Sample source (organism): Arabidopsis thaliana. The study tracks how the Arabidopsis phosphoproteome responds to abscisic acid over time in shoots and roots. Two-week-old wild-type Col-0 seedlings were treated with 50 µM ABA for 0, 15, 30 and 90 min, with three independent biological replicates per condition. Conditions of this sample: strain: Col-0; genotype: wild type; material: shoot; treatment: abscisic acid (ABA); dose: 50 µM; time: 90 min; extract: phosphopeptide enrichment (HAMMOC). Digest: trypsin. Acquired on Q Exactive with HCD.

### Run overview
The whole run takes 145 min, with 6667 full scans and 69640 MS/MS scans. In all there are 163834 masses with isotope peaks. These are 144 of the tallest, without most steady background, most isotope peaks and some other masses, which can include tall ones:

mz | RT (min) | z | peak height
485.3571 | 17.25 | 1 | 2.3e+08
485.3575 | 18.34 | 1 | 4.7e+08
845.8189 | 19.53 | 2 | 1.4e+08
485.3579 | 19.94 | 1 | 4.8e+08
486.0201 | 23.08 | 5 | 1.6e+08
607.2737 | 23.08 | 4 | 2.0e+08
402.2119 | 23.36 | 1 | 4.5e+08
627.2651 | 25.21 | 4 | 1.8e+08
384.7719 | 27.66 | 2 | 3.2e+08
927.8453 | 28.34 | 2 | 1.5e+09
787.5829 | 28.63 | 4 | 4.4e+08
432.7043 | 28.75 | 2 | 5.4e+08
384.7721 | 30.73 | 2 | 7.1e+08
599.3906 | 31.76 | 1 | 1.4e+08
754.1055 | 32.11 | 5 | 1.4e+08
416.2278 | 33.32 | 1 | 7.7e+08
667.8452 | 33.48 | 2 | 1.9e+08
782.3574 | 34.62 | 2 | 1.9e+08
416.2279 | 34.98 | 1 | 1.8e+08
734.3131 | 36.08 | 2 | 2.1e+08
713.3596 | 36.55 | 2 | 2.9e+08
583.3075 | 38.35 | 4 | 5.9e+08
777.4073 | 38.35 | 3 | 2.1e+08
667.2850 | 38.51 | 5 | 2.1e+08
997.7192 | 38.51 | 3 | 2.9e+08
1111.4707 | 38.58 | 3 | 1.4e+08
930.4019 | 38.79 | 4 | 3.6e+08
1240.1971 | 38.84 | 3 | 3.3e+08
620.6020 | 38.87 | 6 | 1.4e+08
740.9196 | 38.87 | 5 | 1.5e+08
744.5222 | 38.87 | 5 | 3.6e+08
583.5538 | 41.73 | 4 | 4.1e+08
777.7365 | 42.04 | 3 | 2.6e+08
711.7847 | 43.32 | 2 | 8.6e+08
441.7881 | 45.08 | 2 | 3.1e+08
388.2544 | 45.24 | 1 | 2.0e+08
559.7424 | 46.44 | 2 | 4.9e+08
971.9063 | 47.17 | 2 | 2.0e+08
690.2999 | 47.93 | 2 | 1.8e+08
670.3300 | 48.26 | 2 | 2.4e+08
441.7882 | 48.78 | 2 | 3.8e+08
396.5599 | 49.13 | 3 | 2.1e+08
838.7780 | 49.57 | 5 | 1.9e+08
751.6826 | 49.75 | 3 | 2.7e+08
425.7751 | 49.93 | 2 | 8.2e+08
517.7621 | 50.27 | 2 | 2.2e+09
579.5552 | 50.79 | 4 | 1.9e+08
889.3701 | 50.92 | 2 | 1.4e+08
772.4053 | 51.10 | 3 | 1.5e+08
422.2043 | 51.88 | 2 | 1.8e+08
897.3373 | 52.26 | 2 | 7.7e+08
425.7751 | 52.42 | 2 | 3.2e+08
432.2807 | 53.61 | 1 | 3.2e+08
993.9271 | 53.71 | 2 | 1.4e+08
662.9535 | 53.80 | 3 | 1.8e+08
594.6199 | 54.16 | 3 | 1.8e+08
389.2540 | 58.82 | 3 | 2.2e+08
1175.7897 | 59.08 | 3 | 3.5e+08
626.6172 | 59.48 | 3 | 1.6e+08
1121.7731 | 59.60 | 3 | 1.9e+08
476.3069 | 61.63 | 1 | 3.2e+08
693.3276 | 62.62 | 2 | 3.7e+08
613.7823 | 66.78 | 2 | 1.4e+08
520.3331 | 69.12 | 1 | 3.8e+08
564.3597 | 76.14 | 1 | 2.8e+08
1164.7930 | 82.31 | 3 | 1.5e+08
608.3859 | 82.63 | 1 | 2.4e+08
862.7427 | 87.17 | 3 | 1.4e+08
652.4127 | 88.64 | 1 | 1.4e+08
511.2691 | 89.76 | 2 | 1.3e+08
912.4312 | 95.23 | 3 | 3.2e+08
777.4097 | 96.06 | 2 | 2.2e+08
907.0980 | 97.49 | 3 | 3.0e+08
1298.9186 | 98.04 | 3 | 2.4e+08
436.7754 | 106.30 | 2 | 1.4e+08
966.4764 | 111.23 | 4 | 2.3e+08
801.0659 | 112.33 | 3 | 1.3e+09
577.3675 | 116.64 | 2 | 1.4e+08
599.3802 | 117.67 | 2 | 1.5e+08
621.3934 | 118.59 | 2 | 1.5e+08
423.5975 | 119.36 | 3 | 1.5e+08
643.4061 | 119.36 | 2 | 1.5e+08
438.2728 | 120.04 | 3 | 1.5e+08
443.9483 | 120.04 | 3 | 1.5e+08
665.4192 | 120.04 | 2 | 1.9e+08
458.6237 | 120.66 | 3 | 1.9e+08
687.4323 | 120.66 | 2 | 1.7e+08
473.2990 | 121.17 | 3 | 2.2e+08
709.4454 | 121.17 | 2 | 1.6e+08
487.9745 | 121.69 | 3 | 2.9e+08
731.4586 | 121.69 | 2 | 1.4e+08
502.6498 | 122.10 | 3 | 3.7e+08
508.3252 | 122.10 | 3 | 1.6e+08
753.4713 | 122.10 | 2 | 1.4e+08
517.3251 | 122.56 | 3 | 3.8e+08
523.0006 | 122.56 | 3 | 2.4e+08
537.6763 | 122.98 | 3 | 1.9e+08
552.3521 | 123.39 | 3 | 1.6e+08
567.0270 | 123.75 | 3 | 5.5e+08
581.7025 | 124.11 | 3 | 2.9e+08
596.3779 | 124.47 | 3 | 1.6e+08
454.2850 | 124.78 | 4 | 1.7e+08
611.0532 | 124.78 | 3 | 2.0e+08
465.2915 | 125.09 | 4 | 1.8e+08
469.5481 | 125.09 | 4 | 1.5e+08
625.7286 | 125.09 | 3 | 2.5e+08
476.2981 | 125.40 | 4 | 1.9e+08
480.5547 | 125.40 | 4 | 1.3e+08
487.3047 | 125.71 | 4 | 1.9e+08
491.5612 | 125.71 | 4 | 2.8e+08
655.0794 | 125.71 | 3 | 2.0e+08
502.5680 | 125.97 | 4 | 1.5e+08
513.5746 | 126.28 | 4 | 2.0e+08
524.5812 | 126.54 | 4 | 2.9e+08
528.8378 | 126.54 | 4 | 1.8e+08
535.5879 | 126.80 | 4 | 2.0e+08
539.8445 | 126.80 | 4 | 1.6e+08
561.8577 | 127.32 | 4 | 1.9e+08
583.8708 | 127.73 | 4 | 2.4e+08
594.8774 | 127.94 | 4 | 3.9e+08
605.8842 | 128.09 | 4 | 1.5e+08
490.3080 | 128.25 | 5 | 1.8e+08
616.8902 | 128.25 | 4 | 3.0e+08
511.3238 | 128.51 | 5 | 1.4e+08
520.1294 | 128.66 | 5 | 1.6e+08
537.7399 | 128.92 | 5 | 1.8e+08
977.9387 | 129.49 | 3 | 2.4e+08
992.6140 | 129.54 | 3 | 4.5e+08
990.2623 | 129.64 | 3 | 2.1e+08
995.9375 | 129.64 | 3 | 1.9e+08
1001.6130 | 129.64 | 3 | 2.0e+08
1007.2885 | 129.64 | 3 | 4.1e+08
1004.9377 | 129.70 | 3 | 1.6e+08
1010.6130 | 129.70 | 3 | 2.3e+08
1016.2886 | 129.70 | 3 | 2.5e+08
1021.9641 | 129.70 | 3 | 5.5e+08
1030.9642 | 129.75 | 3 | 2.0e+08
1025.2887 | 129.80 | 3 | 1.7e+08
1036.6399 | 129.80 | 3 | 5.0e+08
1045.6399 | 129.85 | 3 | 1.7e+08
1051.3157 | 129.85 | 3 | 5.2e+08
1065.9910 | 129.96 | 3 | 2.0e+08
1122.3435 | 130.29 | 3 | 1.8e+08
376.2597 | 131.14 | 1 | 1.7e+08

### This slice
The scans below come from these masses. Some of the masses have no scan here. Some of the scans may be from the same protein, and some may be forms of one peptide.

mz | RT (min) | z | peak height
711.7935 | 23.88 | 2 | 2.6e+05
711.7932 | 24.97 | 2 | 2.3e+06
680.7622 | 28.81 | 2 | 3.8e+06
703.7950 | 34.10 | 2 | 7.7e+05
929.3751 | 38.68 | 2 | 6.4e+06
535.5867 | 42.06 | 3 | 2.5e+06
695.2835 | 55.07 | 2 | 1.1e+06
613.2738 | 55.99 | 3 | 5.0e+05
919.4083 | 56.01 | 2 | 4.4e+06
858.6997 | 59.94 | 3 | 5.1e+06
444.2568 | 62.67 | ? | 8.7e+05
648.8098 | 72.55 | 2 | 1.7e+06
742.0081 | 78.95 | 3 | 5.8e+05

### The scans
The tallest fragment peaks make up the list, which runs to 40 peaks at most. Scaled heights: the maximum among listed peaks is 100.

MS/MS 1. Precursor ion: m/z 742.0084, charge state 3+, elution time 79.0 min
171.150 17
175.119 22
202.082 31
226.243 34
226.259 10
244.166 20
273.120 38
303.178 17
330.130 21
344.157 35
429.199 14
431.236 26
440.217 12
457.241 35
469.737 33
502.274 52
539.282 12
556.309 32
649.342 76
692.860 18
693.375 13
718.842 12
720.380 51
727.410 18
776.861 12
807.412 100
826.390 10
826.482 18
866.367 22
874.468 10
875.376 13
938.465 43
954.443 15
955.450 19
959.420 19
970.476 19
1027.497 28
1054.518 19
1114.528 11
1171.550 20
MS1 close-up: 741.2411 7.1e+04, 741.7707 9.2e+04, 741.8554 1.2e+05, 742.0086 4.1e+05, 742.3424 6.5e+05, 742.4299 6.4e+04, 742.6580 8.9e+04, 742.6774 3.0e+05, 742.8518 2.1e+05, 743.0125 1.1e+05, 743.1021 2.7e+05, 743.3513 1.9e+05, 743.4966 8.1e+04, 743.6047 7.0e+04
Proposed peptides: {"SNAALVSATS[Phospho]AGSGYSAFAQQR": 0.50, "SNAALVSAT[Phospho]SAGSGYSAFAQQR": 0.25, "SNAALVS[Phospho]ATSAGSGYSAFAQQR": 0.20}
Same sequence; the site is what is uncertain.
Protein: Transcriptional regulator family protein (At1g29220, F4HZY1)
Identified fragments (best match): y7+ 807.412, y5+ 649.342, y4+ 502.274, y6+ 720.380, b3+ 273.120, b5+ 457.241, b4+ 344.157, b6+ 556.309, b2+ 202.082, y9+ 1027.497, y3+ 431.236, y1+ 175.119, y11+ 1171.550, y8+ 970.476, y2+ 303.178, y17-H2O++ 875.376, b6-NH3+ 539.282, b5-NH3+ 440.217, y10+ 1114.528

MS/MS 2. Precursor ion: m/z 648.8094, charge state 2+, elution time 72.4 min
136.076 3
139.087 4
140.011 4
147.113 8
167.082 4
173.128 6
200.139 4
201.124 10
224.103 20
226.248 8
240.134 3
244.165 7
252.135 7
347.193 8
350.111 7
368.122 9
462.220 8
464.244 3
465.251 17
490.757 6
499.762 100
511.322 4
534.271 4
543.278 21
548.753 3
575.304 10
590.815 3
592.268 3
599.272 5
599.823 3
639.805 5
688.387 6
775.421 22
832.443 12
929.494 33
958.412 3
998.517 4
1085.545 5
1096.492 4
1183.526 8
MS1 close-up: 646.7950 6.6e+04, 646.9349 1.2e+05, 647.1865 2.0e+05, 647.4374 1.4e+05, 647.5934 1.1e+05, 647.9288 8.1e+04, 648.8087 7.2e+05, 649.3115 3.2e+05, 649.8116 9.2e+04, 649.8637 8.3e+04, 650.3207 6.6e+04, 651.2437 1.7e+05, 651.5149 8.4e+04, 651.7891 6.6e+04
Proposed peptides: {"ISS[Phospho]PGSILDAEK": 0.99}
Protein: Protein NRT1/ PTR FAMILY 2.13 (NPF2.13, Q8RX77)
Identified fragments: y10-H3PO4++ 499.762, y9+ 929.494, y7+ 775.421, y11-H3PO4++ 543.278, y9++ 465.251, y8+ 832.443, b2+ 201.124, y5+ 575.304, b3+ 368.122, y4+ 462.220, y1+ 147.113, y11+ 1183.526, y3+ 347.193, b3-H2O+ 350.111, y6+ 688.387, a2+ 173.128, y11-H3PO4+ 1085.545, parent-H2O++ 639.805, y10+ 1096.492, y10-H3PO4+ 998.517, y11++ 592.268, parent-H3PO4++ 599.823, y10++ 548.753

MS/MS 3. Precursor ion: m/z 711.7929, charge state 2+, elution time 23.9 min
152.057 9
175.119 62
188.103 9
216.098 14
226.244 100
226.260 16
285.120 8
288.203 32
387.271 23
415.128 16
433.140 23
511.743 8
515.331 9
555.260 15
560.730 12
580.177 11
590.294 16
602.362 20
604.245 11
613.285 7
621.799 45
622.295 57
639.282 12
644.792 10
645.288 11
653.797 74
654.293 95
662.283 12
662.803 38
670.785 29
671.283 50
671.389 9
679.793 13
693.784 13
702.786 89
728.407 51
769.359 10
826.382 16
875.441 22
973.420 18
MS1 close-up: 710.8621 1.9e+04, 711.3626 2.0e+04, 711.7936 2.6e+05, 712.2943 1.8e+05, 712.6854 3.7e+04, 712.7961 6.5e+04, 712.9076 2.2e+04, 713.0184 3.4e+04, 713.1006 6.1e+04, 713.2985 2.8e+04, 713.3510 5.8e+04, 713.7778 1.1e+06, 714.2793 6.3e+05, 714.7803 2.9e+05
Proposed peptides: {"QSSM[Oxidation]M[Oxidation]GS[Phospho]SQVIR": 0.95}
Protein: Sugar transporter ERD6-like 6 (At1g75220, Q9FRL3)
Identified fragments: parent-H2O++ 702.786, y1+ 175.119, y7-H3PO4+ 728.407, parent-H3PO4++ 662.803, y2+ 288.203, b4-NH3+ 433.140, y3+ 387.271, y8-H3PO4+ 875.441, y5+ 602.362, y8+ 973.420, y7+ 826.382, y10-H3PO4++ 555.260, b2+ 216.098, parent-CH4SO++ 679.793, y9++ 560.730, b5-NH3+ 580.177, y10++ 604.245, y6+ 769.359, a2+ 188.103, y4+ 515.331, y6-H3PO4+ 671.389, b3-H2O+ 285.120, y9-H3PO4++ 511.743

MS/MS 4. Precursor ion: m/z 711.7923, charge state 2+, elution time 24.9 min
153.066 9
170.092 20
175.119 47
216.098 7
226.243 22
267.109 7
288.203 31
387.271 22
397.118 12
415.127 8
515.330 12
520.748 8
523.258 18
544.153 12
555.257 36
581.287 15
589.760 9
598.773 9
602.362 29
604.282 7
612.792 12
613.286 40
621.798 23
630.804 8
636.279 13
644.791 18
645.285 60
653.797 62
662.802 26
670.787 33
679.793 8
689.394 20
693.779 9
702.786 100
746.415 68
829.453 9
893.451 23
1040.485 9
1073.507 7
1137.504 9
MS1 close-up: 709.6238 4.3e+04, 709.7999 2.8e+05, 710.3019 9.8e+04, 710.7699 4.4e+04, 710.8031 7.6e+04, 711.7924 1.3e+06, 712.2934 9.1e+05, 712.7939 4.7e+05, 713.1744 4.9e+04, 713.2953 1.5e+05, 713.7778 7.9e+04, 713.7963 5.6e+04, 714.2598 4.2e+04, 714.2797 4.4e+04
The same precursor as scan 3. A modification may sit on another residue here, which would move the fragments between the two sites. The peaks in common include scan 3's b2+, y1+, y2+, y3+, y4+ and y5+.
Proposed peptides: {"QSS[Phospho]M[Oxidation]M[Oxidation]GSSQVIR": 0.98}
Protein: Sugar transporter ERD6-like 6 (At1g75220, Q9FRL3)
Identified fragments: parent-H2O++ 702.786, y7+ 746.415, y1+ 175.119, y10-H3PO4++ 555.257, y2+ 288.203, y5+ 602.362, parent-H3PO4++ 662.802, y8+ 893.451, y3+ 387.271, y6+ 689.394, y4+ 515.330, y8-CH4SO+ 829.453, y9+ 1040.485, y11-H3PO4++ 598.773, parent-CH4SO++ 679.793, y9++ 520.748, b2+ 216.098

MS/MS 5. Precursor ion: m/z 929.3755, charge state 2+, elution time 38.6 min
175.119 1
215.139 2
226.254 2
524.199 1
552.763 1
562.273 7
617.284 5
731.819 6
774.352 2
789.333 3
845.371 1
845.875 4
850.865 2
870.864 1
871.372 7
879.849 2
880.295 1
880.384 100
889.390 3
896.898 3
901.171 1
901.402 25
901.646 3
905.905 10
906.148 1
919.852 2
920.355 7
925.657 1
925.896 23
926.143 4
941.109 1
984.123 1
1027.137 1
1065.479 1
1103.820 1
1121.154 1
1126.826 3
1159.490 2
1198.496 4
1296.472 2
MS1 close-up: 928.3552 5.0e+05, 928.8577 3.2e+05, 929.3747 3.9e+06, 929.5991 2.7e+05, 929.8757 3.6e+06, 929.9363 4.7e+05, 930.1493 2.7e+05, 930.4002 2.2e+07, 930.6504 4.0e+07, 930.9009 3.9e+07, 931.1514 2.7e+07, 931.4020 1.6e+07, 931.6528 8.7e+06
Proposed peptides: {"S[Phospho]LDNDESSRPDWSNR": 0.99}
Protein: Transcriptional regulator family protein (At1g29220, F4HZY1)
Identified fragments: parent-H3PO4++ 880.384, y4+ 562.273, y12++ 731.819, y10++ 617.284, b11-H3PO4+ 1198.496, y14++ 845.875, y13++ 789.333, b11+ 1296.472, y6+ 774.352, y9++ 552.763, y1+ 175.119

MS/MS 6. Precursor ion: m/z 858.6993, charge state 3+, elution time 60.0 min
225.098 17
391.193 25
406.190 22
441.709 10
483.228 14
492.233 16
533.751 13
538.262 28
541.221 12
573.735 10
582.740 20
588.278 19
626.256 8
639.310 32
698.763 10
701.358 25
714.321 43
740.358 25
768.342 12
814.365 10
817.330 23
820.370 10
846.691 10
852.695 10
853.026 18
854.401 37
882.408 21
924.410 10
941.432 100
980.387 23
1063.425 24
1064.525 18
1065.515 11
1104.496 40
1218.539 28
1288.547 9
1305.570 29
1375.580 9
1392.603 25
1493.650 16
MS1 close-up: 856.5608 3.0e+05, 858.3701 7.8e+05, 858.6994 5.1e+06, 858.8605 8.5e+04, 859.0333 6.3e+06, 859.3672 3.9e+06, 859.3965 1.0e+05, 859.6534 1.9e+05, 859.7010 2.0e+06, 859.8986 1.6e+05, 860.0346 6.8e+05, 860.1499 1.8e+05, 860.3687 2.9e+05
Proposed peptides: {"HSYTVGS[Phospho]PATTSSNYSNTTFTDR": 0.98}
Protein: Calmodulin-binding receptor-like cytoplasmic kinase 2 (CRCK2, Q8VZJ9)
Identified fragments: y8+ 941.432, b7-H3PO4+ 714.321, y9+ 1104.496, y7+ 854.401, y5+ 639.310, y11+ 1305.570, y4+ 538.262, y10+ 1218.539, y6+ 740.358, y3+ 391.193, y12+ 1392.603, b10-H2O+ 1063.425, b9+ 980.387, b15++ 817.330, b8-H3PO4++ 406.190, b9-H3PO4+ 882.408, b11-H2O++ 582.740, b5+ 588.278, parent-NH3+++ 853.026, b2+ 225.098, b10-H3PO4++ 492.233, y13+ 1493.650, b10++ 541.221, b15-H3PO4++ 768.342, b9-H3PO4++ 441.709, y8-NH3+ 924.410, parent-H2O+++ 852.695, y12-NH3+ 1375.580, y11-NH3+ 1288.547, b12-H2O++ 626.256

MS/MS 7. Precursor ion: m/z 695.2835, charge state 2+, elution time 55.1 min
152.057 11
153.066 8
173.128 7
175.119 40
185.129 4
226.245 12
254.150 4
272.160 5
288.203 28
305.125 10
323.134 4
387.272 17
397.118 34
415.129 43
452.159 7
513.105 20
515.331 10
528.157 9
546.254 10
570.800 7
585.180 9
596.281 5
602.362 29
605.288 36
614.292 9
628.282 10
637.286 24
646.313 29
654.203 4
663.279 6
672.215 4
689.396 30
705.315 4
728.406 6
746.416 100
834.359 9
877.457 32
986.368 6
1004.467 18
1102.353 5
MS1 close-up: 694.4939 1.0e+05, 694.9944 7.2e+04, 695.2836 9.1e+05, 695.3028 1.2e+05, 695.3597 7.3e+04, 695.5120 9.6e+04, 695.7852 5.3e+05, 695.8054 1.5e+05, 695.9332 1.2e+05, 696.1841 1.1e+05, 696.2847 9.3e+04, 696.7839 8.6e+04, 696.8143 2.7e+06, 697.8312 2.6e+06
Against scan 4, this peptide measures about 33.02 Da lighter. Shared peaks include that scan's y1+, y2+, y3+, y4+, y5+, y6+ and y7+.
Proposed peptides: {"[Gln->pyro-Glu]-QSS[Phospho]M[Oxidation]MGSSQVIR": 0.55, "[Gln->pyro-Glu]-QS[Phospho]SM[Oxidation]MGSSQVIR": 0.40}
Same sequence; the site is what is uncertain.
Protein: Sugar transporter ERD6-like 6 (At1g75220, Q9FRL3)
Identified fragments (best match): y7+ 746.416, b4-H3PO4+ 415.129, y1+ 175.119, y8+ 877.457, y6+ 689.396, y5+ 602.362, y2+ 288.203, b4+ 513.105, y3+ 387.272, y4+ 515.331, y7-H2O+ 728.406, parent-CH4SO++ 663.279, b10+ 1102.353

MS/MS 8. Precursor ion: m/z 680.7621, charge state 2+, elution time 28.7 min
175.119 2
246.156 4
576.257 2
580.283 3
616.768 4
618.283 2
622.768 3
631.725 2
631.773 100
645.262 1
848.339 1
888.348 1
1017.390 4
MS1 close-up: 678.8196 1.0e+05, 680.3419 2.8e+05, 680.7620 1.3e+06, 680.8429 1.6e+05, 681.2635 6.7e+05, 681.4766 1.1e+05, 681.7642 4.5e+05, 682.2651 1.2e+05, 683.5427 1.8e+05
Proposed peptides: {"[Acetyl]-S[Phospho]FRDDNEEAR": 0.99}
Protein: Sugar transporter ERD6-like 6 (At1g75220, Q9FRL3)
Identified fragments: parent-H3PO4++ 631.773, y2+ 246.156, b8-H3PO4+ 1017.390, y5+ 618.283, y9++ 576.257, y1+ 175.119, b5-H3PO4+ 645.262, y7+ 848.339, b7-H3PO4+ 888.348

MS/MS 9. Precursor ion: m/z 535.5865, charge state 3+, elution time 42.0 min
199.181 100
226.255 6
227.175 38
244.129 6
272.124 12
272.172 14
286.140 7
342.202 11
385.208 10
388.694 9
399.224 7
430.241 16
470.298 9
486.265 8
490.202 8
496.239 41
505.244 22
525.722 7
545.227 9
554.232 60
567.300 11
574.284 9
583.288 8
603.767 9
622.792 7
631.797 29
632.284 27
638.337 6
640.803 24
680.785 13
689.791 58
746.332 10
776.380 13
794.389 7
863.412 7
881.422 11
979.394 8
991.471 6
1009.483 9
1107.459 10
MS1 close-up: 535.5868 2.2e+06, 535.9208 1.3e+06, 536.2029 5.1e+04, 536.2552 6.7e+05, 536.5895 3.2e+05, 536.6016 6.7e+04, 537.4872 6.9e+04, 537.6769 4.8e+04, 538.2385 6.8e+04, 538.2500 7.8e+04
Proposed peptides: {"LLDGVGASSS[Phospho]AHGTPR": 0.50, "LLDGVGASS[Phospho]SAHGTPR": 0.35, "LLDGVGAS[Phospho]SSAHGTPR": 0.10}
Same sequence; the site is what is uncertain.
Protein: Transcriptional regulator family protein (At1g29220, F4HZY1)
Identified fragments (best match): a2+ 199.181, y11++ 554.232, y14++ 689.791, b2+ 227.175, y14-H3PO4++ 640.803, y11-H3PO4++ 505.244, y4+ 430.241, y2+ 272.172, y14-H2O++ 680.785, int DGV 272.124, b3+ 342.202, y9-H3PO4+ 881.422, y5+ 567.300, int LDGV 385.208, y15++ 746.332, y11+ 1107.459, y11-H2O++ 545.227, y12++ 603.767, y11-H3PO4+ 1009.483, y13-H3PO4++ 583.288, y9++ 490.202, y9+ 979.394, y8-H3PO4+ 794.389, b4+ 399.224, y10++ 525.722, int LDG 286.140, y6+ 638.337

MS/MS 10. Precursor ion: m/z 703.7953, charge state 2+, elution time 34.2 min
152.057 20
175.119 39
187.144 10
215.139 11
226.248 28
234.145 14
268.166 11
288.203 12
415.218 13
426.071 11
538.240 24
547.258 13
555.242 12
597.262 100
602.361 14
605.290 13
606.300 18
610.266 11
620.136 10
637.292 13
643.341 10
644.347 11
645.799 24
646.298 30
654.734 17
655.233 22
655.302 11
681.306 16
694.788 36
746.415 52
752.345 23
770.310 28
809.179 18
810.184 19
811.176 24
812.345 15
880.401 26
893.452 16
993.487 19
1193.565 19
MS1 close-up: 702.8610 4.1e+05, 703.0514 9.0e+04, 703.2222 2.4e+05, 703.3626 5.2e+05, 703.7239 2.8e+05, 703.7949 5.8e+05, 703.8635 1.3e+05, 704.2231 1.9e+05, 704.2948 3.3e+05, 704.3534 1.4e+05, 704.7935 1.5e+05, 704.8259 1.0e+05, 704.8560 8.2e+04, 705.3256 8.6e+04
Relative to scan 4, this peptide measures about 15.99 Da lighter. Recurring here: scan 4's y1+, y2+, y5+, y7+ and y8+.
Proposed peptides: {"QSS[Phospho]MM[Oxidation]GSSQVIR": 0.65, "QS[Phospho]SMM[Oxidation]GSSQVIR": 0.35}
Same sequence; the site is what is uncertain.
Protein: Sugar transporter ERD6-like 6 (At1g75220, Q9FRL3)
Identified fragments (best match): y7+ 746.415, y1+ 175.119, parent-H2O++ 694.788, y8+ 893.452, y5+ 602.361, y10-H3PO4++ 547.258, y2+ 288.203
Further peaks fit a co-eluting peptide: ITAELQAASSSDSK, charge 2, m/z 704.35; its peaks: b2+ 215.139, y2+ 234.145, b4+ 415.218, y6+ 610.266, y7+ 681.306, y8+ 752.345, y9+ 880.401, y10+ 993.487, y12+ 1193.565

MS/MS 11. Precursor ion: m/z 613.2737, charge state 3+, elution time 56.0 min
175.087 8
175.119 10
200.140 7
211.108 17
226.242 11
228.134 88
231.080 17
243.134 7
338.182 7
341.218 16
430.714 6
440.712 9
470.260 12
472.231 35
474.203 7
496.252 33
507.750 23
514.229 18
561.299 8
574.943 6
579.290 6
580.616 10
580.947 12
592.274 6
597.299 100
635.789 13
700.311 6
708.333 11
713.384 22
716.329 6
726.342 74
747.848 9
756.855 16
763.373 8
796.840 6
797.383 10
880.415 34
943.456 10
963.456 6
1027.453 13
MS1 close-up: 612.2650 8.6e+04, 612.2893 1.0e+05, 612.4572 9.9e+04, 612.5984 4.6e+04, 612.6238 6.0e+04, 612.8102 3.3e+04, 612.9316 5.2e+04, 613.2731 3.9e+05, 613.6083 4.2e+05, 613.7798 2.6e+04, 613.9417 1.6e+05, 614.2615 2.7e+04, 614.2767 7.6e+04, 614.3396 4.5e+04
Proposed peptides: {"VQIESGVM[Oxidation]T[Phospho]AETGTYR": 0.99}
Protein: Serine/threonine-protein kinase STY8 (STY8, O22558)
Identified fragments: y5+ 597.299, b2+ 228.134, y6+ 726.342, y8-H3PO4+ 880.415, y4+ 496.252, b7+ 713.384, y9-H3PO4++ 514.229, b2-NH3+ 211.108, y14-H3PO4++ 756.855, b3+ 341.218, y12-H3PO4++ 635.789, y9-H3PO4+ 1027.453, parent-H3PO4+++ M+1 580.947, b4+ 470.260, y6-H2O+ 708.333, b9-H3PO4+ 943.456, y7+ 797.383, y1+ 175.119, parent-H3PO4+++ 580.616, y8-H3PO4++ 440.712, int IE 243.134, y2+ 338.182, a2+ 200.140, y11-H3PO4++ 592.274, y5-H2O+ 579.290, y14-H2O++ 796.840, y13-H3PO4++ 700.311

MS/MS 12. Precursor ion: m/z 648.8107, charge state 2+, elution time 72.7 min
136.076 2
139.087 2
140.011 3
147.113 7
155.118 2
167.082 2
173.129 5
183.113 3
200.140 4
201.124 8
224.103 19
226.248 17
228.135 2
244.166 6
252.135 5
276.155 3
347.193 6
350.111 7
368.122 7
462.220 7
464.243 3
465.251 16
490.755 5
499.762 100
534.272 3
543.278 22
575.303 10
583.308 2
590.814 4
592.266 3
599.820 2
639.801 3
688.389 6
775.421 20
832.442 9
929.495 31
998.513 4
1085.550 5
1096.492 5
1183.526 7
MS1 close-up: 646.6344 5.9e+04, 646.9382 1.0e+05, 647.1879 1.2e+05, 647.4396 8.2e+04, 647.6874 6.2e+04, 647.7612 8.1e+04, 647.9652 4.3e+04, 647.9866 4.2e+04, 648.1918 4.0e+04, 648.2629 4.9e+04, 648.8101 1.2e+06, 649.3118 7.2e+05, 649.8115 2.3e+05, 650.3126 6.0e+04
The same precursor as scan 2 and at about the same time. Recurring here: that scan's y6+, y7+, y8+, y9+, y9++, y10+, y11+ and y11++.
Proposed peptides: {"ISS[Phospho]PGSILDAEK": 0.99}
Protein: Protein NRT1/ PTR FAMILY 2.13 (NPF2.13, Q8RX77)
Identified fragments: y10-H3PO4++ 499.762, y9+ 929.495, y11-H3PO4++ 543.278, y7+ 775.421, y9++ 465.251, y5+ 575.303, y8+ 832.442, b2+ 201.124, b3+ 368.122, y1+ 147.113, y4+ 462.220, b3-H2O+ 350.111, y11+ 1183.526, y6+ 688.389, y3+ 347.193, a2+ 173.129, y10+ 1096.492, y11-H3PO4+ 1085.550, y10-H3PO4+ 998.513, parent-H2O++ 639.801, y2+ 276.155, y11++ 592.266, b2-H2O+ 183.113, int PGSILD 583.308, parent-H3PO4++ 599.820

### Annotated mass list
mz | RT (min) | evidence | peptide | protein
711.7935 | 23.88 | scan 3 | QSSM[Oxidation]M[Oxidation]GS[Phospho]SQVIR | At1g75220
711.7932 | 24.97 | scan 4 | QSS[Phospho]M[Oxidation]M[Oxidation]GSSQVIR | At1g75220
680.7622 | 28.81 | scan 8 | [Acetyl]-S[Phospho]FRDDNEEAR | At1g75220
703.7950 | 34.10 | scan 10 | QSS[Phospho]MM[Oxidation]GSSQVIR (site uncertain) | At1g75220
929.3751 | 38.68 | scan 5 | S[Phospho]LDNDESSRPDWSNR | Transcriptional regulator family protein (F4HZY1)
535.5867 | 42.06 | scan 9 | LLDGVGASSS[Phospho]AHGTPR (site uncertain) | Transcriptional regulator family protein (F4HZY1)
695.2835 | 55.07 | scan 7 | [Gln->pyro-Glu]-QSS[Phospho]M[Oxidation]MGSSQVIR (site uncertain) | At1g75220
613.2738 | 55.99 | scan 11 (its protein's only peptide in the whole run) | VQIESGVM[Oxidation]T[Phospho]AETGTYR | STY8 (rests on one peptide)
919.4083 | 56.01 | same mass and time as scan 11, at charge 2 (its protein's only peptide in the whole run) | VQIESGVM[Oxidation]T[Phospho]AETGTYR | STY8 (rests on one peptide)
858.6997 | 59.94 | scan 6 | HSYTVGS[Phospho]PATTSSNYSNTTFTDR | CRCK2
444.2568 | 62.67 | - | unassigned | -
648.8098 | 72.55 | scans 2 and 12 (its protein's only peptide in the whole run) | ISS[Phospho]PGSILDAEK | NPF2.13 (rests on one peptide)
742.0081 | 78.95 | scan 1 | SNAALVSATS[Phospho]AGSGYSAFAQQR (site uncertain) | Transcriptional regulator family protein (F4HZY1)

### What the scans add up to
- Scans 1, 5 and 9: 3 peptides of Transcriptional regulator family protein (At1g29220, F4HZY1). These scans cover residues 74-104 and 324-345 of its 363 residues.
- Scans 3, 4, 7, 8 and 10: 2 peptides of Sugar transporter ERD6-like 6 (At1g75220, Q9FRL3). These scans cover residues 2-11 and 31-42 of its 487 residues.